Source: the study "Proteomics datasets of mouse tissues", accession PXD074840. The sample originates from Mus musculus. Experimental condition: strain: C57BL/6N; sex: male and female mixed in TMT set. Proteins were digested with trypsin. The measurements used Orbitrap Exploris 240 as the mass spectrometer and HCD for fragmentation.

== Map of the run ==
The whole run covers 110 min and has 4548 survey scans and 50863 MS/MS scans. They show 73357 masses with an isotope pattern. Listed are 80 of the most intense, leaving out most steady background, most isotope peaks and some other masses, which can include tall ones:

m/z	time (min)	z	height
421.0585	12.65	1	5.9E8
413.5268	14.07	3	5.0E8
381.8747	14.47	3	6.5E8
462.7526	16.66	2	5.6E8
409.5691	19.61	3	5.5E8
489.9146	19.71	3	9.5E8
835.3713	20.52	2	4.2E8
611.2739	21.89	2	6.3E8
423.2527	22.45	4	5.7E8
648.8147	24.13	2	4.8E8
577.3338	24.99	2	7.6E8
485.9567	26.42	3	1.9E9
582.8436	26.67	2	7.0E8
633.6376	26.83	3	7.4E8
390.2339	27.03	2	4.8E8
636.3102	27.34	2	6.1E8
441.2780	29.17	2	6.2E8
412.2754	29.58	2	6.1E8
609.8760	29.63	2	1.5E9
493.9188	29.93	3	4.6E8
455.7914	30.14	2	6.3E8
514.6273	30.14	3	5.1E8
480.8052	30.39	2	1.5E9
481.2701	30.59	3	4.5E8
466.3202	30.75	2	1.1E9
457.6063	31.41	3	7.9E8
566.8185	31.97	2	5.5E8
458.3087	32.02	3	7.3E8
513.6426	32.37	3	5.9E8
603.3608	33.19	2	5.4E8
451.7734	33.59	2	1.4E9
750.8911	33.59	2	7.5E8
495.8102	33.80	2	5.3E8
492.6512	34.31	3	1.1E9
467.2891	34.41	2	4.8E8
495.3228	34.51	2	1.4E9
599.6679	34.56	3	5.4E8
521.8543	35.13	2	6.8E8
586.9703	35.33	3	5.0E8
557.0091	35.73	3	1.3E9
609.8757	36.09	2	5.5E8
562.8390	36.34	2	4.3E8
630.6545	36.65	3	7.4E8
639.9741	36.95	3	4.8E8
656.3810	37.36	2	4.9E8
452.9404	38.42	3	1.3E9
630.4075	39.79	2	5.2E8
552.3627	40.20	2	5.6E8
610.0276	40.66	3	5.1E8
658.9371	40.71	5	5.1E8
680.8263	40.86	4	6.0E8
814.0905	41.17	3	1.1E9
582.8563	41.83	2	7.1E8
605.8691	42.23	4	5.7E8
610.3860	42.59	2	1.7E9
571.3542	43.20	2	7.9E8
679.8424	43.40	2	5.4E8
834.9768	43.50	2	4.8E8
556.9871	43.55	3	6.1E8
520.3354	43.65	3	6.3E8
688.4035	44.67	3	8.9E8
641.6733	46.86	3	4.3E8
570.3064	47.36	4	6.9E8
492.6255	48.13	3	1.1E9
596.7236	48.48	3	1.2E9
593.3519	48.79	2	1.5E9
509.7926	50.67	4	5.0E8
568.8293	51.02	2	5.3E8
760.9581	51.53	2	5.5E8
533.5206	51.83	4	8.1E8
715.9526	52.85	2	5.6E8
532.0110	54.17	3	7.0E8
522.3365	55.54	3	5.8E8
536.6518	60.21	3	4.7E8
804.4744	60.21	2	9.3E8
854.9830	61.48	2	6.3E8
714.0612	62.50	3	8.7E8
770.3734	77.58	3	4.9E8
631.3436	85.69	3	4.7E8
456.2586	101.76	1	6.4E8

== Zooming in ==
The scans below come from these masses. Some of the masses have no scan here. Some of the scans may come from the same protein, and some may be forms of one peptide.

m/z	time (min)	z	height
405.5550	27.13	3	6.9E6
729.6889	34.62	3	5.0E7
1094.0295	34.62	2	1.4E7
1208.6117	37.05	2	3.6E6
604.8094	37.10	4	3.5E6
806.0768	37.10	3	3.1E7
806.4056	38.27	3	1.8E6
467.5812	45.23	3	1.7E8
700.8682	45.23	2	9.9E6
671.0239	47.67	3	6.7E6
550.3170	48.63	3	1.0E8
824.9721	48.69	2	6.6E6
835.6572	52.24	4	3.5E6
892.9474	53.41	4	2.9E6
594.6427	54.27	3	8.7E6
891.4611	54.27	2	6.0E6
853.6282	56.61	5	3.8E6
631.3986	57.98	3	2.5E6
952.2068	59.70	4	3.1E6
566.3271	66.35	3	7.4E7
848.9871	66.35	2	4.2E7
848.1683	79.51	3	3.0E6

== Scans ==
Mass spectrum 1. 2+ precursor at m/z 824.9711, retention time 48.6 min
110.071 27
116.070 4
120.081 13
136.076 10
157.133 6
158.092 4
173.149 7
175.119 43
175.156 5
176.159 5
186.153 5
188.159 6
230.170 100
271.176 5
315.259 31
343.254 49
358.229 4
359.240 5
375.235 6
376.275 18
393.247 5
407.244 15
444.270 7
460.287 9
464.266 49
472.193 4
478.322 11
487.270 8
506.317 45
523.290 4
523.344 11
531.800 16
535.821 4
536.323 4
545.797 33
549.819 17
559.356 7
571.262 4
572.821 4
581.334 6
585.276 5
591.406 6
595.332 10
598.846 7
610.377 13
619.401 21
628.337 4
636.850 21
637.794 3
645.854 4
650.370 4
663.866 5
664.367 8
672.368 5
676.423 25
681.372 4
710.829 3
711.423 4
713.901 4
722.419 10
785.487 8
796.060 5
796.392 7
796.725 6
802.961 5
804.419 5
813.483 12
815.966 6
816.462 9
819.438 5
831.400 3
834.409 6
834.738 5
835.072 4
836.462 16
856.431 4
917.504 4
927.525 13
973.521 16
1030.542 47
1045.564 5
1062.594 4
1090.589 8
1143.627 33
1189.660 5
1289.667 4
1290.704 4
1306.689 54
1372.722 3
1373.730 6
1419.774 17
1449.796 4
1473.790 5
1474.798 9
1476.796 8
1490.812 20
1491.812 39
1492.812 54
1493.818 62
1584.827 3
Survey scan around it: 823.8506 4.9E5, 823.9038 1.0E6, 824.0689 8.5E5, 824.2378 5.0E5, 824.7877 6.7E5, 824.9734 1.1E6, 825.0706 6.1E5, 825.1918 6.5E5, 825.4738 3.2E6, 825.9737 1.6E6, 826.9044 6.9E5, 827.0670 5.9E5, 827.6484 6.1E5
Peak annotations: {"y1 +R": 175.119, "y3 +AI": 359.240, "y4 +T": 460.287, "y5 +V": 559.356, "y6 +Y": 722.419, "y7 +N": 836.462, "y8 +H": 973.521, "y9 +G": 1030.542, "y10 +L": 1143.627, "y11 +Y": 1306.689, "b1 +(tmt)-L": 343.254, "b2 +Y": 506.317, "b3 +L": 619.401, "b4 +G": 676.423, "b5 +H": 813.483, "b6 +N": 927.525, "b6 2+": 464.266, "b7 +Y": 1090.589, "b7 2+": 545.797, "b8 +V": 1189.660, "b8 2+": 595.332, "b9 +T": 1290.704, "b9 2+": 645.854, "b10 2+ +A": 681.372, "y1-NH3": 158.092, "y2-NH3": 271.176, "y7-NH3": 819.438, "y11-NH3": 1289.667, "b9-H2O 2+": 636.850, "b10-H2O 2+": 672.368, "a1": 315.259, "a2": 478.322, "a3": 591.406, "a5": 785.487, "a7": 1062.594, "prec-H2O 2+": 815.966, "prec-NH3 2+": 816.462, "int(GHNY)": 472.193, "H immonium": 110.071, "Y immonium": 136.076, "intact tag": 230.170}
Sequences that fit:
1. (tmt)-LYLGHNYVTAIR (prob. 99%)

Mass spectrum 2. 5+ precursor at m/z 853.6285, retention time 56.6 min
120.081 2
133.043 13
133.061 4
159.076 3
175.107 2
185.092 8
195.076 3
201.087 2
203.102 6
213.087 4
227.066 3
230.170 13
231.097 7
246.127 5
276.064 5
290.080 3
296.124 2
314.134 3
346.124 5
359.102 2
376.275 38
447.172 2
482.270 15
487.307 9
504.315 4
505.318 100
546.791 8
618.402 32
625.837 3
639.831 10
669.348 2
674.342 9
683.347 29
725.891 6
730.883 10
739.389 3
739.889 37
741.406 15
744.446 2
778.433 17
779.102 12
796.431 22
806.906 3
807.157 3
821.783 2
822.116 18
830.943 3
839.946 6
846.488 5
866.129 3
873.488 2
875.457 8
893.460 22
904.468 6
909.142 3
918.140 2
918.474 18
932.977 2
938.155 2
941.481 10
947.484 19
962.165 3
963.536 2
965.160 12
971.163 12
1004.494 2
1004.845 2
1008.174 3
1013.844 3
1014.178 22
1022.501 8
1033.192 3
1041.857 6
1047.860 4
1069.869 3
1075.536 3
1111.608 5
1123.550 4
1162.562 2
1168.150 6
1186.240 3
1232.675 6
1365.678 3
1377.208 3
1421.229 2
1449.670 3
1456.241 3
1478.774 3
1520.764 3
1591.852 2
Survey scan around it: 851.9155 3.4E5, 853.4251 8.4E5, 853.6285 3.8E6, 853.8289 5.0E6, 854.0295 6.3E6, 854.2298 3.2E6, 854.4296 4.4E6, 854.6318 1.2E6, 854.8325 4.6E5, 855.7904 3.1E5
Peak annotations: {"y1 +K(tmt)": 376.275, "y2 +E": 505.318, "y3 +I": 618.402, "y4 +C(cam)": 778.433, "y5 +D": 893.460, "y6 +E": 1022.501, "y7 +T": 1123.550, "b4": 963.536, "b4 2+": 482.270, "b5 2+ +E": 546.791, "b6 2+ +W": 639.831, "b7 +S": 1365.678, "b7 2+": 683.347, "b8 +I": 1478.774, "b8 2+": 739.889, "b9 +I": 1591.852, "b9 2+": 796.431, "b10 2+ +S": 839.946, "b11 2+ +E": 904.468, "b12 2+ +G": 932.977, "b13 2+ +K(tmt)": 1111.608, "b13 3+": 741.406, "b14 2+ +I": 1168.150, "b14 3+": 779.102, "b15 2+ +E": 1232.675, "b15 3+": 822.116, "b16 3+ +C(cam)": 875.457, "b17 2+ +E": 1377.208, "b17 3+": 918.474, "b18 3+ +S": 947.484, "b19 2+ +A": 1456.241, "b19 3+": 971.163, "b20 2+ +E": 1520.764, "b20 3+": 1014.178, "b21 3+ +T": 1047.860, "y2-H2O": 487.307, "y6-H2O": 1004.494, "b7-H2O 2+": 674.342, "b8-H2O 2+": 730.883, "b10-H2O 2+": 830.943, "int(SA)": 159.076, "int(TT-CO)": 175.107, "int(TT-H2O)": 185.092, "int(AE)": 201.087, "int(TT)": 203.102, "int(ET-H2O)": 213.087, "int(ET)": 231.097, "int(C(cam)D)": 276.064, "int(EC(cam))": 290.080, "int(TED)": 346.124, "int(TTED)": 447.172, "C(cam) immonium": 133.043, "intact tag": 230.170}
Sequences that fit:
1. (tmt)-TK(tmt)C(cam)DEWSIISEGK(tmt)IEC(cam)ESAETTEDC(cam)IEK(tmt) (prob. 99%)

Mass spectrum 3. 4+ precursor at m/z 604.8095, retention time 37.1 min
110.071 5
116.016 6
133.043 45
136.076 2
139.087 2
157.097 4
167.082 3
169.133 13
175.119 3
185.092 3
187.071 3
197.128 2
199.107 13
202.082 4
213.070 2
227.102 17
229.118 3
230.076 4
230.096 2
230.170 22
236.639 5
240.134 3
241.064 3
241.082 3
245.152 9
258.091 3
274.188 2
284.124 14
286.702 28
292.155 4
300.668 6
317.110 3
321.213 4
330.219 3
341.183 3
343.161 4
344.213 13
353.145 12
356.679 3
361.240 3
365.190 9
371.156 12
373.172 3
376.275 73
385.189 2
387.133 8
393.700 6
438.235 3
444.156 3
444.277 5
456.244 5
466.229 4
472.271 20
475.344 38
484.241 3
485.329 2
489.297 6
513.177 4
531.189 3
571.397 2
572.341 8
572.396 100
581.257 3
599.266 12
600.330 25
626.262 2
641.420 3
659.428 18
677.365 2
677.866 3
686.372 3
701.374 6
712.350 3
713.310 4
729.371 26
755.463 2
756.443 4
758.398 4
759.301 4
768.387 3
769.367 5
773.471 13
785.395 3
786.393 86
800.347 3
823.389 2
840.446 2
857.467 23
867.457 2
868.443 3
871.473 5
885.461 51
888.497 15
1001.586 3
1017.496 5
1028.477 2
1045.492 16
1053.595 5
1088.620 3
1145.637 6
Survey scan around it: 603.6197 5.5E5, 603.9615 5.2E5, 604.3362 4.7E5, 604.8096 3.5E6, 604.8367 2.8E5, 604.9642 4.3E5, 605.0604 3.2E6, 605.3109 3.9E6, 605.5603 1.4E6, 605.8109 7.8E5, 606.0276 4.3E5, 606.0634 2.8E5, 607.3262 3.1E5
Peak annotations: {"y1 +K(tmt)": 376.275, "y2 +V": 475.344, "y3 +P": 572.396, "y3 2+": 286.702, "y4 +S": 659.428, "y4 2+": 330.219, "y5 +N": 773.471, "y6 +D": 888.497, "y7 +I": 1001.586, "y8 +S": 1088.620, "y9 +G": 1145.637, "y11 2+ +PE": 686.372, "b1 +(tmt)-N": 344.213, "b2 +Q": 472.271, "b3 +Q": 600.330, "b4 +E": 729.371, "b5 +G": 786.393, "b6 +V": 885.461, "b7 +C(cam)": 1045.492, "y4-H2O": 641.420, "y4-H2O 2+": 321.213, "y5-H2O": 755.463, "y5-NH3": 756.443, "y6-NH3": 871.473, "y11-H2O 2+": 677.365, "b4-NH3": 712.350, "b5-H2O": 768.387, "b5-NH3": 769.367, "b6-H2O": 867.457, "b6-NH3": 868.443, "a2": 444.277, "a4": 701.374, "a5": 758.398, "a6": 857.467, "a7": 1017.496, "int(GV)": 157.097, "int(SP-H2O)": 167.082, "int(PV-CO)": 169.133, "int(SP)": 185.092, "int(EG)": 187.071, "int(PV)": 197.128, "int(PE-CO)": 199.107, "int(NS)": 202.082, "int(PE)": 227.102, "int(ID)": 229.118, "int(DN)": 230.076, "int(C(cam)P-CO)": 230.096, "int(C(cam)P)": 258.091, "int(PEG)": 284.124, "int(DNS)": 317.110, "int(IDN)": 343.161, "int(PEGS)": 371.156, "int(GSID)": 373.172, "int(C(cam)PE)": 387.133, "int(C(cam)PEG)": 444.156, "int(PEGSI)": 484.241, "int(PEGSID)": 599.266, "C(cam) immonium": 133.043, "intact tag": 230.170, "y11-H2O 2+ iso1": 677.866}
Sequences that fit:
1. (tmt)-NQQEGVC(cam)PEGSIDNSPVK(tmt) (prob. 99%)

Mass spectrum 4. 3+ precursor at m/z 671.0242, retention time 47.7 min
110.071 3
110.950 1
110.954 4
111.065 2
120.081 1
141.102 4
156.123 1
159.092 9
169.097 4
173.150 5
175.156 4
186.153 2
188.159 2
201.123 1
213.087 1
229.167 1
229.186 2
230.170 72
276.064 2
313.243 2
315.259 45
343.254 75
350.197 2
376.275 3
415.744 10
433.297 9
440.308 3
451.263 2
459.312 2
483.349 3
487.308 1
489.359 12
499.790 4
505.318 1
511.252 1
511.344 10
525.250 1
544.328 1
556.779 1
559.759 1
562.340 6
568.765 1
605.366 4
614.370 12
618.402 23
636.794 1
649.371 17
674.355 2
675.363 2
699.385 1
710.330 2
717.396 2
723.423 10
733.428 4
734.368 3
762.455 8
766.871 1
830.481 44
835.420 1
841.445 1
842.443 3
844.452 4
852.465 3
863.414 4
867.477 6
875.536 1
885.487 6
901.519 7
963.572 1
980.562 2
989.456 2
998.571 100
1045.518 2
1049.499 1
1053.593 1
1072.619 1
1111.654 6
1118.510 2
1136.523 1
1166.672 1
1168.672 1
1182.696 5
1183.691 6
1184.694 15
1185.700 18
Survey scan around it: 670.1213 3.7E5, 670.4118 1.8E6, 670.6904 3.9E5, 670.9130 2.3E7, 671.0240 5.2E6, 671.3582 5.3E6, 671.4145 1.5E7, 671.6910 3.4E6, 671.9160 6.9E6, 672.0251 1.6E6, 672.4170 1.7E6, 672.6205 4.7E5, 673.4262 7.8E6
Peak annotations: {"y1 +K(tmt)": 376.275, "y2 +G": 433.297, "y3 +E": 562.340, "y4 +S": 649.371, "y5 +I": 762.455, "y6 +I": 875.536, "b2 +TK(tmt)": 459.312, "b4 +C(cam)D": 734.368, "b5 +E": 863.414, "b6 +W": 1049.499, "b6 2+": 525.250, "b7 +S": 1136.523, "b7 2+": 568.765, "y3-H2O": 544.328, "b7-H2O": 1118.510, "b7-H2O 2+": 559.759, "a5": 835.420, "W immonium": 159.092, "intact tag": 230.170}
Sequences that fit:
1. TK(tmt)C(cam)DEWSIISEGK(tmt) (prob. 90%)

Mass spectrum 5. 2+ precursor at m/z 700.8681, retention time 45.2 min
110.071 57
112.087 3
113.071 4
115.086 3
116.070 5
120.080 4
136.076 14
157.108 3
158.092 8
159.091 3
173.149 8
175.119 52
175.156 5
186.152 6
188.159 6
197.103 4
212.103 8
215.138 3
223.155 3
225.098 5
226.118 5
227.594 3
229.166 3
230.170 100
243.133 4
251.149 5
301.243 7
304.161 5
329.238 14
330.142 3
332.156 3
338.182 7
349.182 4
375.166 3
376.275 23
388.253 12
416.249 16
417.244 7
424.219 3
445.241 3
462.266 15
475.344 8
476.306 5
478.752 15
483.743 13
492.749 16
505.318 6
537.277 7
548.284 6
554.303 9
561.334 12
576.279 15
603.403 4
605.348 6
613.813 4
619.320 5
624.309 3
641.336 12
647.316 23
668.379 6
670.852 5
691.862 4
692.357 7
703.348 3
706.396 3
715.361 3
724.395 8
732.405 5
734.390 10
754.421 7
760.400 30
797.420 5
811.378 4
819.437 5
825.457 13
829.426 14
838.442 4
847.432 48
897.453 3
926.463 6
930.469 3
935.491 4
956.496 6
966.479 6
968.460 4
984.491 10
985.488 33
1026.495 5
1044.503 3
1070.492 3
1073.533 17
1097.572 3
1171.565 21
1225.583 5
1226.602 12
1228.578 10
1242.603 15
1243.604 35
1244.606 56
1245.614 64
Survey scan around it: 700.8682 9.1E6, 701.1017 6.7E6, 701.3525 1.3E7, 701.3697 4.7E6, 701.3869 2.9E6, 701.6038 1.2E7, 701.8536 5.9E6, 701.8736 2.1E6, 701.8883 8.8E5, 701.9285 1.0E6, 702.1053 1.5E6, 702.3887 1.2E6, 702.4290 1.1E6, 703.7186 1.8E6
Peak annotations: {"y1 +R": 175.119, "y2 +E": 304.161, "y3 +L": 417.244, "y4 +H": 554.303, "y5 +S": 641.336, "y6 +L": 754.421, "y7 +A": 825.457, "y8 +C(cam)": 985.488, "b1 +(tmt)-W": 416.249, "b2 +C(cam)": 576.279, "b3 +A": 647.316, "b4 +L": 760.400, "b5 +S": 847.432, "b6 +H": 984.491, "b6 2+": 492.749, "b7 +L": 1097.572, "b8 2+ +E": 613.813, "y1-H2O": 157.108, "y1-NH3": 158.092, "y4-NH3": 537.277, "y5-NH3": 624.309, "y8-NH3": 968.460, "b5-H2O": 829.426, "b6-H2O": 966.479, "b6-H2O 2+": 483.743, "a1": 388.253, "a2": 548.284, "a3": 619.320, "a4": 732.405, "a5": 819.437, "a6": 956.496, "prec-H2O 2+": 691.862, "prec-NH3 2+": 692.357, "int(SH-CO)": 197.103, "int(LE-CO)": 215.138, "int(HL-CO)": 223.155, "int(SH)": 225.098, "int(LE)": 243.133, "int(HL)": 251.149, "int(LSH)": 338.182, "H immonium": 110.071, "R-NH3 immonium": 112.087, "W immonium": 159.091, "intact tag": 230.170}
Sequences that fit:
1. (tmt)-WC(cam)ALSHLER (prob. 99%)

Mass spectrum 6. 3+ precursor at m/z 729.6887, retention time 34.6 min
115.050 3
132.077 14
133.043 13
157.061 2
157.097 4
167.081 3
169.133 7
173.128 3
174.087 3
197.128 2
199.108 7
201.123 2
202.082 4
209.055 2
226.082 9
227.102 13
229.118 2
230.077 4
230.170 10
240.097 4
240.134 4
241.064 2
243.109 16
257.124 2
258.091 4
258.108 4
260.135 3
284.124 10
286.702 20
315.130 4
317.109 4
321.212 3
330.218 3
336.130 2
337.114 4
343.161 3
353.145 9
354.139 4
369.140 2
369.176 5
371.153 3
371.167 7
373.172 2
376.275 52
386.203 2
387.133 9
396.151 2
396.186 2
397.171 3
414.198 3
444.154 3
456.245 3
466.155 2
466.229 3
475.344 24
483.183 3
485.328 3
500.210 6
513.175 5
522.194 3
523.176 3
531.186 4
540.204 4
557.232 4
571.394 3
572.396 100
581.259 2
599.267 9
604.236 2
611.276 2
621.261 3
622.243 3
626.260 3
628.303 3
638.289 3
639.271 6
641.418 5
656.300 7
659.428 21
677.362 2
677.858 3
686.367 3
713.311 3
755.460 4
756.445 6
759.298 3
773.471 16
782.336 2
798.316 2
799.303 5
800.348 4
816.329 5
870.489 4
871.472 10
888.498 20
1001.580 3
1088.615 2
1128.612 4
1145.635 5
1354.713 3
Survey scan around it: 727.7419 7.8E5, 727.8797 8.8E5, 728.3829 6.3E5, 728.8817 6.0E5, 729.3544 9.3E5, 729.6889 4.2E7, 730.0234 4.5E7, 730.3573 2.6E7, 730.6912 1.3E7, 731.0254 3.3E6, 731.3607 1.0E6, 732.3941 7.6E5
Compared with scan 3, the neutral mass is about 229.16 Da lighter. The peaks in common include scan 3's y4, y4 2+, y5, y6, y7, y8, y9 and y11 2+. Shifted by that mass: that scan's b2 to 243.109, b3 to 371.167, b4 to 500.210, b5 to 557.232, b6 to 656.300.
Peak annotations: {"y1 +K(tmt)": 376.275, "y2 +V": 475.344, "y3 +P": 572.396, "y3 2+": 286.702, "y4 +S": 659.428, "y4 2+": 330.218, "y5 +N": 773.471, "y6 +D": 888.498, "y7 +I": 1001.580, "y8 +S": 1088.615, "y9 +G": 1145.635, "y11 2+ +PE": 686.367, "b2 +NQ": 243.109, "b3 +Q": 371.167, "b4 +E": 500.210, "b5 +G": 557.232, "b6 +V": 656.300, "b7 +C(cam)": 816.329, "y4-H2O": 641.418, "y4-H2O 2+": 321.212, "y5-H2O": 755.460, "y5-NH3": 756.445, "y6-H2O": 870.489, "y6-NH3": 871.472, "y9-NH3": 1128.612, "y11-NH3": 1354.713, "y11-H2O 2+": 677.362, "y11-NH3 2+": 677.858, "b2-NH3": 226.082, "b3-NH3": 354.139, "b4-NH3": 483.183, "b5-NH3": 540.204, "b6-H2O": 638.289, "b6-NH3": 639.271, "b7-H2O": 798.316, "b7-NH3": 799.303, "a6": 628.303, "int(GV)": 157.097, "int(PV-CO)": 169.133, "int(SI-CO)": 173.128, "int(NS-CO)": 174.087, "int(PV)": 197.128, "int(PE-CO)": 199.108, "int(SI)": 201.123, "int(NS)": 202.082, "int(PE)": 227.102, "int(ID)": 229.118, "int(DN)": 230.077, "int(QE-H2O)": 240.097, "int(QQ)": 257.124, "int(C(cam)P)": 258.091, "int(QE)": 258.108, "int(PEG)": 284.124, "int(QEG)": 315.130, "int(DNS)": 317.109, "int(IDN)": 343.161, "int(PEGS)": 371.153, "int(GSID)": 373.172, "int(C(cam)PE)": 387.133, "int(QEGV)": 414.198, "int(C(cam)PEG)": 444.154, "int(PEGSID)": 599.267, "C(cam) immonium": 133.043, "intact tag": 230.170}
Sequences that fit:
1. NQQEGVC(cam)PEGSIDNSPVK(tmt) (prob. 99%)

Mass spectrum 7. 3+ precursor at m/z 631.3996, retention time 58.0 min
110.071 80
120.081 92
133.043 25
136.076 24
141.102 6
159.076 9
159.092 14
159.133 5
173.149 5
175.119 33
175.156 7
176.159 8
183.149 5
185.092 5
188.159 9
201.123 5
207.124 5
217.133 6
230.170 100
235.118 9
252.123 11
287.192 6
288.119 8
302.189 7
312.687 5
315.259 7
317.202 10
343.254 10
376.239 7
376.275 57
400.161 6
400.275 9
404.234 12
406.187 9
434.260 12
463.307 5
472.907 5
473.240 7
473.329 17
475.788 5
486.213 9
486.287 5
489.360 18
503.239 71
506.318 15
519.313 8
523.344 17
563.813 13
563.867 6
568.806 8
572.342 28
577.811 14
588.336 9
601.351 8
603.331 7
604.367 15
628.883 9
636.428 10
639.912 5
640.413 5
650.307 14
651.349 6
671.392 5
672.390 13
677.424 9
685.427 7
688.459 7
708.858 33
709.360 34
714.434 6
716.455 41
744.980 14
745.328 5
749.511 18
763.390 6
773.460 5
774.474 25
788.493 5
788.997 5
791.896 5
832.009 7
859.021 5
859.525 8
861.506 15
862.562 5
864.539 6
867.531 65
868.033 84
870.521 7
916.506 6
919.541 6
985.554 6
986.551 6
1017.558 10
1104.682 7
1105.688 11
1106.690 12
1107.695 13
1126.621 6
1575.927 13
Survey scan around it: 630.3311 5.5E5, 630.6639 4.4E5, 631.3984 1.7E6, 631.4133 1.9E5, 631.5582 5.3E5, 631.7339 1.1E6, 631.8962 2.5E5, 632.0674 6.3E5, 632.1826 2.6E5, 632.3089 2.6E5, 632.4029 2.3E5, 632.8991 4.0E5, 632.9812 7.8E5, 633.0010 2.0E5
Peak annotations: {"y1 +K(tmt)": 376.275, "y2 +F": 523.344, "y3 +L": 636.428, "y4 +L": 749.511, "y5 +D": 864.539, "y7 2+ +GK(tmt)": 639.912, "y9 2+ +PL": 744.980, "y10 2+ +S": 788.493, "b1 +(tmt)-S": 317.202, "b2 +S": 404.234, "b5 +PLG": 671.392, "b7 2+ +K(tmt)D": 572.342, "b8 2+ +L": 628.883, "b9 2+ +L": 685.427, "y2-NH3": 506.318, "a2": 376.239, "F immonium": 120.081, "intact tag": 230.170, "y7 2+ iso1": 640.413, "y10 2+ iso1": 788.997}
Sequences that fit:
1. (tmt)-SSPLGK(tmt)DLLFK(tmt) (prob. 99%)

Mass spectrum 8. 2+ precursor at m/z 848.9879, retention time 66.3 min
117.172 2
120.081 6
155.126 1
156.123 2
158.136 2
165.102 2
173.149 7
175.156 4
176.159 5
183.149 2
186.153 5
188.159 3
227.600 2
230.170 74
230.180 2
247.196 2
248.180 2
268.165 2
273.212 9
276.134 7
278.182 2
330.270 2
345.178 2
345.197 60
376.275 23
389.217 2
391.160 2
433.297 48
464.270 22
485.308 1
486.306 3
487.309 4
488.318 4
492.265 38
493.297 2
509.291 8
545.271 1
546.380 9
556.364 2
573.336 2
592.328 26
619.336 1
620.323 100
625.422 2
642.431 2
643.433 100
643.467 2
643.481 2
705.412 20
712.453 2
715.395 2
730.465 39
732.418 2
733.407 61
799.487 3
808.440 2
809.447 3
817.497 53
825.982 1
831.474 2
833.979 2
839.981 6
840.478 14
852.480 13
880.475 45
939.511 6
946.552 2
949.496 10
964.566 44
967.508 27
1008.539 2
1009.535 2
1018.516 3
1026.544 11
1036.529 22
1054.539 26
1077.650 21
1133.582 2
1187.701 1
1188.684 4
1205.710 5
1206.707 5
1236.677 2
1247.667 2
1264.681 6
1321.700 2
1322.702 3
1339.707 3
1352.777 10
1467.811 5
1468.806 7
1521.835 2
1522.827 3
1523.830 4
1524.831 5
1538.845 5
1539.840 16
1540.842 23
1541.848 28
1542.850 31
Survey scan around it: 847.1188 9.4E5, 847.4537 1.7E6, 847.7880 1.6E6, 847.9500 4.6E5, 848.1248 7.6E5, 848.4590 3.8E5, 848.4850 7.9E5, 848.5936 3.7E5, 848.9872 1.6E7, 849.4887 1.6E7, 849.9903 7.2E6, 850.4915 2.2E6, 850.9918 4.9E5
Peak annotations: {"y1 +K(tmt)": 376.275, "y2 +G": 433.297, "y3 +L": 546.380, "y4 +P": 643.433, "y5 +S": 730.465, "y6 +S": 817.497, "y7 +F": 964.566, "y8 +L": 1077.650, "y9 +Q": 1205.710, "y10 +F": 1352.777, "b1 +(tmt)-D": 345.197, "b2 +F": 492.265, "b3 +Q": 620.323, "b4 +L": 733.407, "b5 +F": 880.475, "b6 +S": 967.508, "b7 +S": 1054.539, "b9 +PL": 1264.681, "b10 +G": 1321.700, "y4-H2O": 625.422, "y5-H2O": 712.453, "y6-H2O": 799.487, "y7-H2O": 946.552, "y9-H2O": 1187.701, "y9-NH3": 1188.684, "b4-H2O": 715.395, "b6-H2O": 949.496, "b7-H2O": 1036.529, "b8-H2O": 1133.582, "a2": 464.270, "a3": 592.328, "a4": 705.412, "a5": 852.480, "a6": 939.511, "a7": 1026.544, "a9": 1236.677, "prec-H2O 2+": 839.981, "prec-NH3 2+": 840.478, "int(PLG)": 268.165, "int(FQ)": 276.134, "int(FQL)": 389.217, "F immonium": 120.081, "intact tag": 230.170, "y9 iso1": 1206.707, "b10 iso1": 1322.702}
Sequences that fit:
1. (tmt)-DFQLFSSPLGK(tmt) (prob. 99%)

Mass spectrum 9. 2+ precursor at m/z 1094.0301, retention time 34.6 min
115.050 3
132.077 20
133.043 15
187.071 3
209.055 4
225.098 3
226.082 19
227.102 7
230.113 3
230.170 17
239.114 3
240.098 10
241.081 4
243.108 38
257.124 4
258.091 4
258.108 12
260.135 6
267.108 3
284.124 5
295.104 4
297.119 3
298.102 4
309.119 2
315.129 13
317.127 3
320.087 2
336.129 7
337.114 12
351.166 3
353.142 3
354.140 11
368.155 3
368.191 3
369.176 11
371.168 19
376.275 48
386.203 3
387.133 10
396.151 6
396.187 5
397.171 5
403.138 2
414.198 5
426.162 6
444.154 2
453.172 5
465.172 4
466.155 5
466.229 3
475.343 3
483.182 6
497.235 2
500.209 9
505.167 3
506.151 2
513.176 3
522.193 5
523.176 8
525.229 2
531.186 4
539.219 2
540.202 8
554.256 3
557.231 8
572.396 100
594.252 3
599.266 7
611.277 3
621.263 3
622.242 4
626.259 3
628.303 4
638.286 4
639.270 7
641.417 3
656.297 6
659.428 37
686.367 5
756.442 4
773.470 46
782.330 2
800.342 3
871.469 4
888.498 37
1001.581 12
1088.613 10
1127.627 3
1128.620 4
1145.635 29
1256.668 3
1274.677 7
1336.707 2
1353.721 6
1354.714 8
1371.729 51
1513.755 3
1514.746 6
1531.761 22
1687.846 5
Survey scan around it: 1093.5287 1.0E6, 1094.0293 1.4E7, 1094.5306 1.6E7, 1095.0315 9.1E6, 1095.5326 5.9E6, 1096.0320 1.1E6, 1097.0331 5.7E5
Same neutral mass as scan 6, at another charge and at about the same time. Recurring here: that scan's y3, y4, y5, y6, y7, y8, y9 and y11 2+.
Peak annotations: {"y1 +K(tmt)": 376.275, "y2 +V": 475.343, "y3 +P": 572.396, "y4 +S": 659.428, "y5 +N": 773.470, "y6 +D": 888.498, "y7 +I": 1001.581, "y8 +S": 1088.613, "y9 +G": 1145.635, "y10 +E": 1274.677, "y11 +P": 1371.729, "y11 2+": 686.367, "y12 +C(cam)": 1531.761, "y14 +GV": 1687.846, "b2 +NQ": 243.108, "b3 +Q": 371.168, "b4 +E": 500.209, "b5 +G": 557.231, "b6 +V": 656.297, "y4-H2O": 641.417, "y5-NH3": 756.442, "y6-NH3": 871.469, "y9-H2O": 1127.627, "y10-H2O": 1256.668, "y11-H2O": 1353.721, "y11-NH3": 1354.714, "y12-H2O": 1513.755, "y12-NH3": 1514.746, "b2-H2O": 225.098, "b2-NH3": 226.082, "b3-NH3": 354.140, "b4-NH3": 483.182, "b5-H2O": 539.219, "b5-NH3": 540.202, "b6-H2O": 638.286, "b6-NH3": 639.270, "a6": 628.303, "int(EG)": 187.071, "int(PE)": 227.102, "int(QE-CO)": 230.113, "int(QE-H2O)": 240.098, "int(QQ)": 257.124, "int(C(cam)P)": 258.091, "int(QE)": 258.108, "int(PEG)": 284.124, "int(QEG-H2O)": 297.119, "int(QEG)": 315.129, "int(GVC(cam))": 317.127, "int(C(cam)PE)": 387.133, "int(QEGV)": 414.198, "int(C(cam)PEG)": 444.154, "int(PEGSID)": 599.266, "C(cam) immonium": 133.043, "intact tag": 230.170, "y9-H2O iso1": 1128.620}
Sequences that fit:
1. NQQEGVC(cam)PEGSIDNSPVK(tmt) (prob. 99%)

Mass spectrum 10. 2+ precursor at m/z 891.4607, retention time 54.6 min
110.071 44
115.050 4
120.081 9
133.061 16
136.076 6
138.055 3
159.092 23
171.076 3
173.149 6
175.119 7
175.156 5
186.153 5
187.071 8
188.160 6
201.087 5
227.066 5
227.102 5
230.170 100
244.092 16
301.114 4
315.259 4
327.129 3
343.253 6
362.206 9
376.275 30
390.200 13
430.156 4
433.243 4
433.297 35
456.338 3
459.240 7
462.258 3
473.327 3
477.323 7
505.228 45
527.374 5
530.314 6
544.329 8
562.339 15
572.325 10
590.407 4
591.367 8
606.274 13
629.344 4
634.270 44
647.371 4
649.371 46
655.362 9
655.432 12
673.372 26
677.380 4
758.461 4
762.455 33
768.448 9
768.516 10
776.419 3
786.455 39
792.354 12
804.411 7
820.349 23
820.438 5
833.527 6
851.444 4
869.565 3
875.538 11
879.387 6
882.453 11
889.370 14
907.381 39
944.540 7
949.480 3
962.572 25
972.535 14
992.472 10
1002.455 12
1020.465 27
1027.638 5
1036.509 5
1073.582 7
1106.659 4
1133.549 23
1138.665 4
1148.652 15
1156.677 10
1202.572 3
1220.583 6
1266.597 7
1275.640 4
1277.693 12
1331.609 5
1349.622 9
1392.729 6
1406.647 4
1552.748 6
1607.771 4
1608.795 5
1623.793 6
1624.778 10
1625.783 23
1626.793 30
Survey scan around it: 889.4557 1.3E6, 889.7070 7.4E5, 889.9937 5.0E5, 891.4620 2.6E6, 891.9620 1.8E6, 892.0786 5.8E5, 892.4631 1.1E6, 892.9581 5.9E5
Compared with scan 4, this peptide measures about 229.14 Da lighter. Recurring here: that scan's y1, y2, y3, y4, y5 and y6. Shifted by that mass: scan 4's b4 to 505.228 (b2 here), b5 to 634.270 (b3 here), b6 to 820.349 (b4 here), b7 to 907.381 (b5 here).
Peak annotations: {"y1 +K(tmt)": 376.275, "y2 +G": 433.297, "y3 +E": 562.339, "y4 +S": 649.371, "y5 +I": 762.455, "y6 +I": 875.538, "y7 +S": 962.572, "y8 +W": 1148.652, "y9 +E": 1277.693, "y10 +D": 1392.729, "b1 +(tmt)-C(cam)": 390.200, "b2 +D": 505.228, "b3 +E": 634.270, "b4 +W": 820.349, "b5 +S": 907.381, "b6 +I": 1020.465, "b7 +I": 1133.549, "b8 +S": 1220.583, "b9 +E": 1349.622, "b10 +G": 1406.647, "y3-H2O": 544.329, "b5-H2O": 889.370, "b6-H2O": 1002.455, "b8-H2O": 1202.572, "b9-H2O": 1331.609, "a1": 362.206, "a3": 606.274, "a4": 792.354, "a5": 879.387, "a6": 992.472, "prec-H2O 2+": 882.453, "int(EG)": 187.071, "W immonium": 159.092, "intact tag": 230.170}
Sequences that fit:
1. (tmt)-C(cam)DEWSIISEGK(tmt) (prob. 99%)

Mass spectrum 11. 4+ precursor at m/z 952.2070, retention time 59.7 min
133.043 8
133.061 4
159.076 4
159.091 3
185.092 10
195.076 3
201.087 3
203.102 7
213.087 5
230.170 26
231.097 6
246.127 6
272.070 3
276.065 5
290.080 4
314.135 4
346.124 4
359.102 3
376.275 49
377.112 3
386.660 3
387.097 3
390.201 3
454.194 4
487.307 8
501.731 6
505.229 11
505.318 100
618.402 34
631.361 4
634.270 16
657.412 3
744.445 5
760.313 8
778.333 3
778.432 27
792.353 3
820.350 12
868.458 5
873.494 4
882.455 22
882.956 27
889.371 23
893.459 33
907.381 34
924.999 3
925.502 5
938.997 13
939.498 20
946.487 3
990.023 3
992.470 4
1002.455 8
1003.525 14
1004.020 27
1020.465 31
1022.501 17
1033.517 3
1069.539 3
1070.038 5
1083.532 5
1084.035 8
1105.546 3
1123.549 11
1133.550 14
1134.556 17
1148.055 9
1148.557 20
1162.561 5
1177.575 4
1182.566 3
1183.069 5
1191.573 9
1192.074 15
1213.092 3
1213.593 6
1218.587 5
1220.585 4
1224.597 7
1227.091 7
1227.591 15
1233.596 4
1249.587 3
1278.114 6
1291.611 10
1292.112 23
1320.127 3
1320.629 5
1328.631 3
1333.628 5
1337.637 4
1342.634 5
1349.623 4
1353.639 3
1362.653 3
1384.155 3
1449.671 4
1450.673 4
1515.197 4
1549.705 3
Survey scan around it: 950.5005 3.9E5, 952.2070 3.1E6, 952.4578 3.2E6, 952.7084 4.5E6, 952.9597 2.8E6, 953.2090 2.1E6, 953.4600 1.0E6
Compared with scan 2, the neutral mass is about 458.31 Da lighter. The peaks in common include that scan's y1, y2, y3, y4, y5, y6 and y7. Shifted by that mass, divided by the ion's charge: scan 2's b4 to 505.229 (b2 here), b7 to 907.381 (b5 here), b8 to 1020.465 (b6 here), b9 to 1133.550 (b7 here), b13 2+ to 882.455 (b11 2+ here).
Peak annotations: {"y1 +K(tmt)": 376.275, "y2 +E": 505.318, "y3 +I": 618.402, "y4 +C(cam)": 778.432, "y5 +D": 893.459, "y6 +E": 1022.501, "y7 +T": 1123.549, "y8 +T": 1224.597, "y9 +E": 1353.639, "b1 +(tmt)-C(cam)": 390.201, "b2 +D": 505.229, "b3 +E": 634.270, "b4 +W": 820.350, "b5 +S": 907.381, "b6 +I": 1020.465, "b7 +I": 1133.550, "b8 +S": 1220.585, "b9 +E": 1349.623, "b11 2+ +GK(tmt)": 882.455, "b12 2+ +I": 938.997, "b13 2+ +E": 1003.525, "b14 2+ +C(cam)": 1083.532, "b15 2+ +E": 1148.055, "b16 2+ +S": 1191.573, "b17 2+ +A": 1227.091, "b18 2+ +E": 1291.611, "y2-H2O": 487.307, "y7-H2O": 1105.546, "y16-NH3 2+": 1192.074, "y19-NH3 2+": 1328.631, "b5-H2O": 889.371, "b6-H2O": 1002.455, "b16-H2O 2+": 1182.566, "b17-NH3 2+": 1218.587, "b19-NH3 2+": 1333.628, "b20-NH3 2+": 1384.155, "a4": 792.353, "a6": 992.470, "int(SA)": 159.076, "int(TT-H2O)": 185.092, "int(AE)": 201.087, "int(TT)": 203.102, "int(ET-H2O)": 213.087, "int(ET)": 231.097, "int(EC(cam)-H2O)": 272.070, "int(DC(cam))": 276.065, "int(EC(cam))": 290.080, "int(TED)": 346.124, "int(C(cam)ES-H2O)": 359.102, "int(C(cam)ES)": 377.112, "int(SEGK(tmt))": 631.361, "int(EGK(tmt)I)": 657.412, "C(cam) immonium": 133.043, "W immonium": 159.091, "intact tag": 230.170, "b11 2+ iso1": 882.956, "b12 2+ iso1": 939.498, "b13 2+ iso1": 1004.020, "b14 2+ iso1": 1084.035, "b7 iso1": 1134.556, "b15 2+ iso1": 1148.557, "b16-H2O 2+ iso1": 1183.069, "b17 2+ iso1": 1227.591, "b18 2+ iso1": 1292.112}
Sequences that fit:
1. (tmt)-C(cam)DEWSIISEGK(tmt)IEC(cam)ESAETTEDC(cam)IEK(tmt) (prob. 99%)

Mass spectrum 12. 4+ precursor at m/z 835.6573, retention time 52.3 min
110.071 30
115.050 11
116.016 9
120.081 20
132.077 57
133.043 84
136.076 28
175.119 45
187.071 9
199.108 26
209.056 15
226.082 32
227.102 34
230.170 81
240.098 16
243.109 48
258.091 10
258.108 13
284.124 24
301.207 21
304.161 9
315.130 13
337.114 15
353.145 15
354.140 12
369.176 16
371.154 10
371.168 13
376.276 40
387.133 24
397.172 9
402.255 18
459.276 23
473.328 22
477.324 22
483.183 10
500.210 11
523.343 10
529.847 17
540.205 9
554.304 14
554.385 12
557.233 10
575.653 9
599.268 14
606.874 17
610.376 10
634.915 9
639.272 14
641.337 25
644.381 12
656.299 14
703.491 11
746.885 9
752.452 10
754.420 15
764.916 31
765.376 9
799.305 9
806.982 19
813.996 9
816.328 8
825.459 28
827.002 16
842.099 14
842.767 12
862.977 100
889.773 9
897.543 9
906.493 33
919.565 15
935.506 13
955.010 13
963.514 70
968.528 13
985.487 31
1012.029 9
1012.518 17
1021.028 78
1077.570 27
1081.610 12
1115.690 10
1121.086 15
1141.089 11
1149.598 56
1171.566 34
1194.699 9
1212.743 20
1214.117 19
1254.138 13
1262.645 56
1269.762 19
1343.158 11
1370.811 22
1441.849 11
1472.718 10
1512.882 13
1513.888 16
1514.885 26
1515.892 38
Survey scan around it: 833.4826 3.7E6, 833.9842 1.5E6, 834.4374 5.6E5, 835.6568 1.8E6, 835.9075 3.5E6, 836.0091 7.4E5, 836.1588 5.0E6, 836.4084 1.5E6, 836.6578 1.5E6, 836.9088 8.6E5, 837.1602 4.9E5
Relative to scan 9, this peptide measures about 1152.55 Da heavier. The peaks in common include scan 9's b2, b3, b4, b5 and b6. Moved by the same mass, divided by the ion's charge: that scan's y11 2+ to 1262.645 (y20 2+ here).
Peak annotations: {"y1 +R": 175.119, "y2 +E": 304.161, "y4 +HL": 554.304, "y5 +S": 641.337, "y6 +L": 754.420, "y7 +A": 825.459, "y8 +C(cam)": 985.487, "y9 +W": 1171.566, "y10 2+ +K(tmt)": 764.916, "y12 2+ +PV": 862.977, "y12 3+": 575.653, "y13 2+ +S": 906.493, "y14 2+ +N": 963.514, "y15 2+ +D": 1021.028, "y16 2+ +I": 1077.570, "y17 2+ +S": 1121.086, "y18 2+ +G": 1149.598, "y19 2+ +E": 1214.117, "y20 2+ +P": 1262.645, "y20 3+": 842.099, "b2 +NQ": 243.109, "b3 +Q": 371.168, "b4 +E": 500.210, "b5 +G": 557.233, "b6 +V": 656.299, "b7 +C(cam)": 816.328, "y14-NH3 2+": 955.010, "y15-H2O 2+": 1012.029, "y15-NH3 2+": 1012.518, "y18-NH3 2+": 1141.089, "y20-NH3 2+": 1254.138, "b2-NH3": 226.082, "b3-NH3": 354.140, "b4-NH3": 483.183, "b5-NH3": 540.205, "b6-NH3": 639.272, "b7-NH3": 799.305, "int(EG)": 187.071, "int(PE-CO)": 199.108, "int(PE)": 227.102, "int(QE-H2O)": 240.098, "int(C(cam)P)": 258.091, "int(QE)": 258.108, "int(PEG)": 284.124, "int(QEG)": 315.130, "int(PEGS)": 371.154, "int(C(cam)PE)": 387.133, "int(PVK(tmt))": 554.385, "int(PEGSID)": 599.268, "H immonium": 110.071, "C(cam) immonium": 133.043, "intact tag": 230.170}
Sequences that fit:
1. NQQEGVC(cam)PEGSIDNSPVK(tmt)WC(cam)ALSHLER (prob. 99%)

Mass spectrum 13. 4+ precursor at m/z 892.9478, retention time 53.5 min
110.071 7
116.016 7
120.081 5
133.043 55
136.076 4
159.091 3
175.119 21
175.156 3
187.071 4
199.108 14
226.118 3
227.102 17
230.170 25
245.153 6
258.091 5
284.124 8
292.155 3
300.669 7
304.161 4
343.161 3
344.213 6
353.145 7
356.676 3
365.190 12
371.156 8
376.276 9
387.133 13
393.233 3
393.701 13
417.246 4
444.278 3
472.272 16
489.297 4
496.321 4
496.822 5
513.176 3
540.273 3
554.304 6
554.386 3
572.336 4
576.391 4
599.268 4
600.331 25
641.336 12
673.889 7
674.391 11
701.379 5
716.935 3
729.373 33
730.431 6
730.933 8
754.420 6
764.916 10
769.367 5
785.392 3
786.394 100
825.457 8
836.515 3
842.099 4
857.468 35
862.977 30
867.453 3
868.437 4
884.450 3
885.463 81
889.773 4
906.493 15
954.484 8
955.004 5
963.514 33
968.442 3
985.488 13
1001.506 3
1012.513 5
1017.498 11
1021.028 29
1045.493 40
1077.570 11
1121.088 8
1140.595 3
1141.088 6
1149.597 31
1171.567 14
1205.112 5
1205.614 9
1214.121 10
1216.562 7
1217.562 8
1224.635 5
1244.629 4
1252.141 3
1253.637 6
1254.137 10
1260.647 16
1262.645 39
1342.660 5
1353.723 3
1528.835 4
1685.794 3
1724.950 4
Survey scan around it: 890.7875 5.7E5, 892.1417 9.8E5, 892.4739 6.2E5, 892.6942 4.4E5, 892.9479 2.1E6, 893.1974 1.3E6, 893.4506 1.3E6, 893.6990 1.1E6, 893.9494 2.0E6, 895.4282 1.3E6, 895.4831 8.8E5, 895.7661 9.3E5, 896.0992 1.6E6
Against scan 12, this peptide measures about 229.16 Da heavier. The peaks in common include scan 12's y14 2+, y15 2+, y16 2+, y17 2+, y18 2+, y19 2+, y20 2+ and y20 3+. Shifted by that mass: scan 12's b2 to 472.272, b3 to 600.331, b4 to 729.373, b5 to 786.394, b6 to 885.463.
Peak annotations: {"y1 +R": 175.119, "y2 +E": 304.161, "y3 +L": 417.246, "y4 +H": 554.304, "y5 +S": 641.336, "y6 +L": 754.420, "y7 +A": 825.457, "y8 +C(cam)": 985.488, "y9 +W": 1171.567, "y10 +K(tmt)": 1528.835, "y10 2+": 764.916, "y12 +PV": 1724.950, "y12 2+": 862.977, "y13 2+ +S": 906.493, "y14 2+ +N": 963.514, "y15 2+ +D": 1021.028, "y16 2+ +I": 1077.570, "y17 2+ +S": 1121.088, "y18 2+ +G": 1149.597, "y19 2+ +E": 1214.121, "y20 2+ +P": 1262.645, "y20 3+": 842.099, "y21 2+ +C(cam)": 1342.660, "b1 +(tmt)-N": 344.213, "b2 +Q": 472.272, "b3 +Q": 600.331, "b4 +E": 729.373, "b5 +G": 786.394, "b6 +V": 885.463, "b7 +C(cam)": 1045.493, "y14-NH3 2+": 955.004, "y15-NH3 2+": 1012.513, "y18-H2O 2+": 1140.595, "y18-NH3 2+": 1141.088, "y19-H2O 2+": 1205.112, "y19-NH3 2+": 1205.614, "y20-H2O 2+": 1253.637, "y20-NH3 2+": 1254.137, "b5-NH3": 769.367, "b6-H2O": 867.453, "b6-NH3": 868.437, "a2": 444.278, "a3": 572.336, "a4": 701.379, "a6": 857.468, "a7": 1017.498, "int(EG)": 187.071, "int(PE-CO)": 199.108, "int(PE)": 227.102, "int(C(cam)P)": 258.091, "int(PEG)": 284.124, "int(IDN)": 343.161, "int(PEGS)": 371.156, "int(C(cam)PE)": 387.133, "int(PVK(tmt))": 554.386, "int(PEGSID)": 599.268, "H immonium": 110.071, "C(cam) immonium": 133.043, "W immonium": 159.091, "intact tag": 230.170}
Sequences that fit:
1. (tmt)-NQQEGVC(cam)PEGSIDNSPVK(tmt)WC(cam)ALSHLER (prob. 99%)

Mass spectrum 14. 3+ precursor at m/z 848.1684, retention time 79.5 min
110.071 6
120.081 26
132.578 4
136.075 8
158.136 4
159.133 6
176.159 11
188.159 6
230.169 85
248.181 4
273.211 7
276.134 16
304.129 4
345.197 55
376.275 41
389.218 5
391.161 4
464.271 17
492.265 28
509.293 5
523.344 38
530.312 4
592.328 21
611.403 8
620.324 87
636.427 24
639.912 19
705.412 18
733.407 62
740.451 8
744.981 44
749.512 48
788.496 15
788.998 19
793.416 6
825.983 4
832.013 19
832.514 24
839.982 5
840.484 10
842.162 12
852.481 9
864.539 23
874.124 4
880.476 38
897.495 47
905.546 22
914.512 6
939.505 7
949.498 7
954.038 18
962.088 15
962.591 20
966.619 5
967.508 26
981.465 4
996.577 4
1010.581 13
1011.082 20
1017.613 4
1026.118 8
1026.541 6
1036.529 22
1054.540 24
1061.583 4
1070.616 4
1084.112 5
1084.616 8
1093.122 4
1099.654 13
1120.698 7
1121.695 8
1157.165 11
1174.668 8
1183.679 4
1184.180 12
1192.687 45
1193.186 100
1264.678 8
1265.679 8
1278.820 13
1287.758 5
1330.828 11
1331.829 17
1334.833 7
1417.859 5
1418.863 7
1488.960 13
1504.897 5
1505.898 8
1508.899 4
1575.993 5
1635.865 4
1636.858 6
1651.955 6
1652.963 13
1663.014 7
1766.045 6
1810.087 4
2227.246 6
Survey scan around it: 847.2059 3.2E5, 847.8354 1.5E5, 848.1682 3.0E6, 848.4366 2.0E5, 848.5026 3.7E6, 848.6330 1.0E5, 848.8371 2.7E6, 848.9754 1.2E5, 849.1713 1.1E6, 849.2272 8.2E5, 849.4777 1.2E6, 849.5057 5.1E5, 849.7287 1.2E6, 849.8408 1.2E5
Relative to scan 7, the neutral mass is about 650.31 Da heavier. Recurring here: that scan's y1, y2, y3, y4, y5, y7 2+, y9 2+ and y10 2+. Shifted by that mass, divided by the ion's charge: scan 7's b1 to 967.508 (b6 here), b2 to 1054.540 (b7 here), b7 2+ to 897.495 (b12 2+ here), b8 2+ to 954.038 (b13 2+ here), b9 2+ to 1010.581 (b14 2+ here).
Peak annotations: {"y1 +K(tmt)": 376.275, "y2 +F": 523.344, "y3 +L": 636.427, "y4 +L": 749.512, "y5 +D": 864.539, "y6 2+ +K(tmt)": 611.403, "y7 +G": 1278.820, "y7 2+": 639.912, "y9 +PL": 1488.960, "y9 2+": 744.981, "y10 +S": 1575.993, "y10 2+": 788.496, "y11 +S": 1663.014, "y11 2+": 832.013, "y12 +F": 1810.087, "y12 2+": 905.546, "y13 2+ +L": 962.088, "y14 2+ +Q": 1026.118, "y15 2+ +F": 1099.654, "b1 +(tmt)-D": 345.197, "b2 +F": 492.265, "b3 +Q": 620.324, "b4 +L": 733.407, "b5 +F": 880.476, "b6 +S": 967.508, "b7 +S": 1054.540, "b9 +PL": 1264.678, "b11 2+ +GK(tmt)": 839.982, "b12 2+ +D": 897.495, "b13 2+ +L": 954.038, "b14 2+ +L": 1010.581, "b15 2+ +F": 1084.112, "y14-NH3 2+": 1017.613, "b6-H2O": 949.498, "b7-H2O": 1036.529, "a2": 464.271, "a3": 592.328, "a4": 705.412, "a5": 852.481, "a7": 1026.541, "prec-H2O 3+": 842.162, "int(FQ)": 276.134, "int(FQL)": 389.218, "int(GK(tmt)D)": 530.312, "int(PLGK(tmt)D)": 740.451, "F immonium": 120.081, "intact tag": 230.169, "y10 2+ iso1": 788.998, "y11 2+ iso1": 832.514, "b11 2+ iso1": 840.484, "y13 2+ iso1": 962.591, "b14 2+ iso1": 1011.082, "b15 2+ iso1": 1084.616, "b9 iso1": 1265.679}
Sequences that fit:
1. (tmt)-DFQLFSSPLGK(tmt)DLLFK(tmt) (prob. 99%)

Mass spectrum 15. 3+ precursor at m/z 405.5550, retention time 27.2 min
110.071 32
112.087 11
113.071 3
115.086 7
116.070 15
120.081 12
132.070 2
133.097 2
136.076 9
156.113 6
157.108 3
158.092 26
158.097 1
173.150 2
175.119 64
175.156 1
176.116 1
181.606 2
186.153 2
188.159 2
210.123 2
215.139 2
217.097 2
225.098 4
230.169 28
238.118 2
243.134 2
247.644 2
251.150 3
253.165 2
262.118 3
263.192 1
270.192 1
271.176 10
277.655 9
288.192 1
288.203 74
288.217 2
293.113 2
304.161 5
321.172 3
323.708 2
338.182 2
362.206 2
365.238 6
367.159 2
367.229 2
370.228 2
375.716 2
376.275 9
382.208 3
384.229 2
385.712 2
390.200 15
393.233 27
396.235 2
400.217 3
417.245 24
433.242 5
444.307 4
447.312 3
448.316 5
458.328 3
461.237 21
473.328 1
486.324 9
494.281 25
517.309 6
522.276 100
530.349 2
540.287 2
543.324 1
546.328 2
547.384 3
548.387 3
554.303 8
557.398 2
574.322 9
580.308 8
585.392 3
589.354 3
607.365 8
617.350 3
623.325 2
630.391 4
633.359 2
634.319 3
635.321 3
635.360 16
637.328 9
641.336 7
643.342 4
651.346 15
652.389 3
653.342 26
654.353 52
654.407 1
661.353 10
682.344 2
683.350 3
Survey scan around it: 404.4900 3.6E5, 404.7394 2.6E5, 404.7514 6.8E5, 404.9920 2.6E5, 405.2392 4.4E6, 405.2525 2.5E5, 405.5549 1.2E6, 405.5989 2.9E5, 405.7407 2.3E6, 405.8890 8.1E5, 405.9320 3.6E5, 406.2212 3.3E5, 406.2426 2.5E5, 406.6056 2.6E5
Compared with scan 5, the neutral mass is about 186.08 Da lighter. The peaks in common include that scan's y1, y2, y3, y4 and y5. Shifted by that mass: scan 5's b2 to 390.200 (b1 here), b3 to 461.237 (b2 here), b4 to 574.322 (b3 here), b5 to 661.353 (b4 here).
Peak annotations: {"y1 +R": 175.119, "y2 +E": 304.161, "y3 +L": 417.245, "y4 +H": 554.303, "y4 2+": 277.655, "y5 +S": 641.336, "y5 2+": 321.172, "b1 +(tmt)-C(cam)": 390.200, "b2 +A": 461.237, "b3 +L": 574.322, "b4 +S": 661.353, "y1-H2O": 157.108, "y1-NH3": 158.092, "y3-NH3": 400.217, "y5-H2O": 623.325, "b4-H2O": 643.342, "a1": 362.206, "a2": 433.242, "a3": 546.328, "a4": 633.359, "int(LSH)": 338.182, "H immonium": 110.071, "R-NH3 immonium": 112.087, "intact tag": 230.169}
Sequences that fit:
1. (tmt)-C(cam)ALSHLER (prob. 99%)

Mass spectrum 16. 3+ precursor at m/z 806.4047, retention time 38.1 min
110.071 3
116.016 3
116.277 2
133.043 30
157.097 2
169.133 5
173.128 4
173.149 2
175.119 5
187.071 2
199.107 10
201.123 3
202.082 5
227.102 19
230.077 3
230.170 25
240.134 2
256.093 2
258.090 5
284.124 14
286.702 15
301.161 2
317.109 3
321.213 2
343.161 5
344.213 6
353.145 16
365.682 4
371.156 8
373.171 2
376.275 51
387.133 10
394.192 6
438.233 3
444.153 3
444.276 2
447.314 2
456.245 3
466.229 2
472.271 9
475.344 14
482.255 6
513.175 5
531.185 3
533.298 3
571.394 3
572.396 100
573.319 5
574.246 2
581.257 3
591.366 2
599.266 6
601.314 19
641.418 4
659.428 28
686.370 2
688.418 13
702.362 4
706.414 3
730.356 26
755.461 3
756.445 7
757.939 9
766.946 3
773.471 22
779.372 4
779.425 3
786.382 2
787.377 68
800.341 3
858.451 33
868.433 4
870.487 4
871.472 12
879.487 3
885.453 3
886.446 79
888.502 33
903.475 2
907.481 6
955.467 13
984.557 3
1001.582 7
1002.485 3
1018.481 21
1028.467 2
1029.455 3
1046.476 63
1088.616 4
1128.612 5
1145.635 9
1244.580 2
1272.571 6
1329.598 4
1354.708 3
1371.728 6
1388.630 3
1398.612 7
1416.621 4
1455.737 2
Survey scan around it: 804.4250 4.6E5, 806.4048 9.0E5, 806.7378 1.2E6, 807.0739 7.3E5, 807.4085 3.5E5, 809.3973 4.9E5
Against scan 3, the neutral mass is about 0.98 Da heavier. Recurring here: that scan's y3 2+, y4, y5, y6, y7, y8, y9 and y11 2+. Moved by the same mass: that scan's b3 to 601.314, b4 to 730.356, b5 to 787.377, b6 to 886.446, b7 to 1046.476.
Peak annotations: {"y1 +K(tmt)": 376.275, "y2 +V": 475.344, "y3 +P": 572.396, "y3 2+": 286.702, "y4 +S": 659.428, "y5 +N": 773.471, "y6 +D": 888.502, "y7 +I": 1001.582, "y8 +S": 1088.616, "y9 +G": 1145.635, "y9 2+": 573.319, "y11 +PE": 1371.728, "y11 2+": 686.370, "b1 +(tmt)-N": 344.213, "b2 +Q": 472.271, "b3 +Q(deam)": 601.314, "b4 +E": 730.356, "b5 +G": 787.377, "b6 +V": 886.446, "b7 +C(cam)": 1046.476, "b9 +PE": 1272.571, "b10 +G": 1329.598, "b11 +S": 1416.621, "y4-H2O": 641.418, "y4-H2O 2+": 321.213, "y5-H2O": 755.461, "y5-NH3": 756.445, "y6-H2O": 870.487, "y6-NH3": 871.472, "y7-NH3": 984.557, "y9-NH3": 1128.612, "y11-NH3": 1354.708, "b6-H2O": 868.433, "b7-H2O": 1028.467, "b7-NH3": 1029.455, "b11-H2O": 1398.612, "a2": 444.276, "a4": 702.362, "a6": 858.451, "a7": 1018.481, "a9": 1244.580, "a11": 1388.630, "int(GV)": 157.097, "int(SI-CO)": 173.128, "int(EG)": 187.071, "int(PE-CO)": 199.107, "int(SI)": 201.123, "int(NS)": 202.082, "int(PE)": 227.102, "int(DN)": 230.077, "int(C(cam)P)": 258.090, "int(PEG)": 284.124, "int(DNS)": 317.109, "int(IDN)": 343.161, "int(PEGS)": 371.156, "int(GSID)": 373.171, "int(C(cam)PE)": 387.133, "int(C(cam)PEG)": 444.153, "int(PEGSID)": 599.266, "C(cam) immonium": 133.043, "intact tag": 230.170}
Sequences that fit:
1. (tmt)-NQQ(deam)EGVC(cam)PEGSIDNSPVK(tmt) (prob. 95%)

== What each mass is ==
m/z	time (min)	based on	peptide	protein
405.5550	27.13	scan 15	(tmt)-C(cam)ALSHLER	Tf
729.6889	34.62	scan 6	NQQEGVC(cam)PEGSIDNSPVK(tmt)	Tf
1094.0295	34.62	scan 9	NQQEGVC(cam)PEGSIDNSPVK(tmt)	Tf
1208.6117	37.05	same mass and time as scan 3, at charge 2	(tmt)-NQQEGVC(cam)PEGSIDNSPVK(tmt)	Tf
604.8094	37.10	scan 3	(tmt)-NQQEGVC(cam)PEGSIDNSPVK(tmt)	Tf
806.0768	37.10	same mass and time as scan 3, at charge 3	(tmt)-NQQEGVC(cam)PEGSIDNSPVK(tmt)	Tf
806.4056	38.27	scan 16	(tmt)-NQQ(deam)EGVC(cam)PEGSIDNSPVK(tmt)	Tf
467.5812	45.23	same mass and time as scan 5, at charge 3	(tmt)-WC(cam)ALSHLER	Tf
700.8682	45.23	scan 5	(tmt)-WC(cam)ALSHLER	Tf
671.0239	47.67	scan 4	TK(tmt)C(cam)DEWSIISEGK(tmt)	Tf
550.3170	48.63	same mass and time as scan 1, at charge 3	(tmt)-LYLGHNYVTAIR	Tf
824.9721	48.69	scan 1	(tmt)-LYLGHNYVTAIR	Tf
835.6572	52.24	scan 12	NQQEGVC(cam)PEGSIDNSPVK(tmt)WC(cam)ALSHLER	Tf
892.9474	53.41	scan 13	(tmt)-NQQEGVC(cam)PEGSIDNSPVK(tmt)WC(cam)ALSHLER	Tf
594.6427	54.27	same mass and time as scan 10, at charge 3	(tmt)-C(cam)DEWSIISEGK(tmt)	Tf
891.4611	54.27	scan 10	(tmt)-C(cam)DEWSIISEGK(tmt)	Tf
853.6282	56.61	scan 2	(tmt)-TK(tmt)C(cam)DEWSIISEGK(tmt)IEC(cam)ESAETTEDC(cam)IEK(tmt)	Tf
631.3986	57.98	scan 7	(tmt)-SSPLGK(tmt)DLLFK(tmt)	Tf
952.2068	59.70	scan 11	(tmt)-C(cam)DEWSIISEGK(tmt)IEC(cam)ESAETTEDC(cam)IEK(tmt)	Tf
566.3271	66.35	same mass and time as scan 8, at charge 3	(tmt)-DFQLFSSPLGK(tmt)	Tf
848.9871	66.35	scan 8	(tmt)-DFQLFSSPLGK(tmt)	Tf
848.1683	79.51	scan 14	(tmt)-DFQLFSSPLGK(tmt)DLLFK(tmt)	Tf

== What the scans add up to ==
- Scans 1, 2, 3, 4, 5, 6, 7, 8, 9, 10, 11, 12, 13, 14, 15 and 16: 12 peptides of Serotransferrin (Tf, Q921I1). These scans cover residues 300-315 and 332-398 of its 697 residues.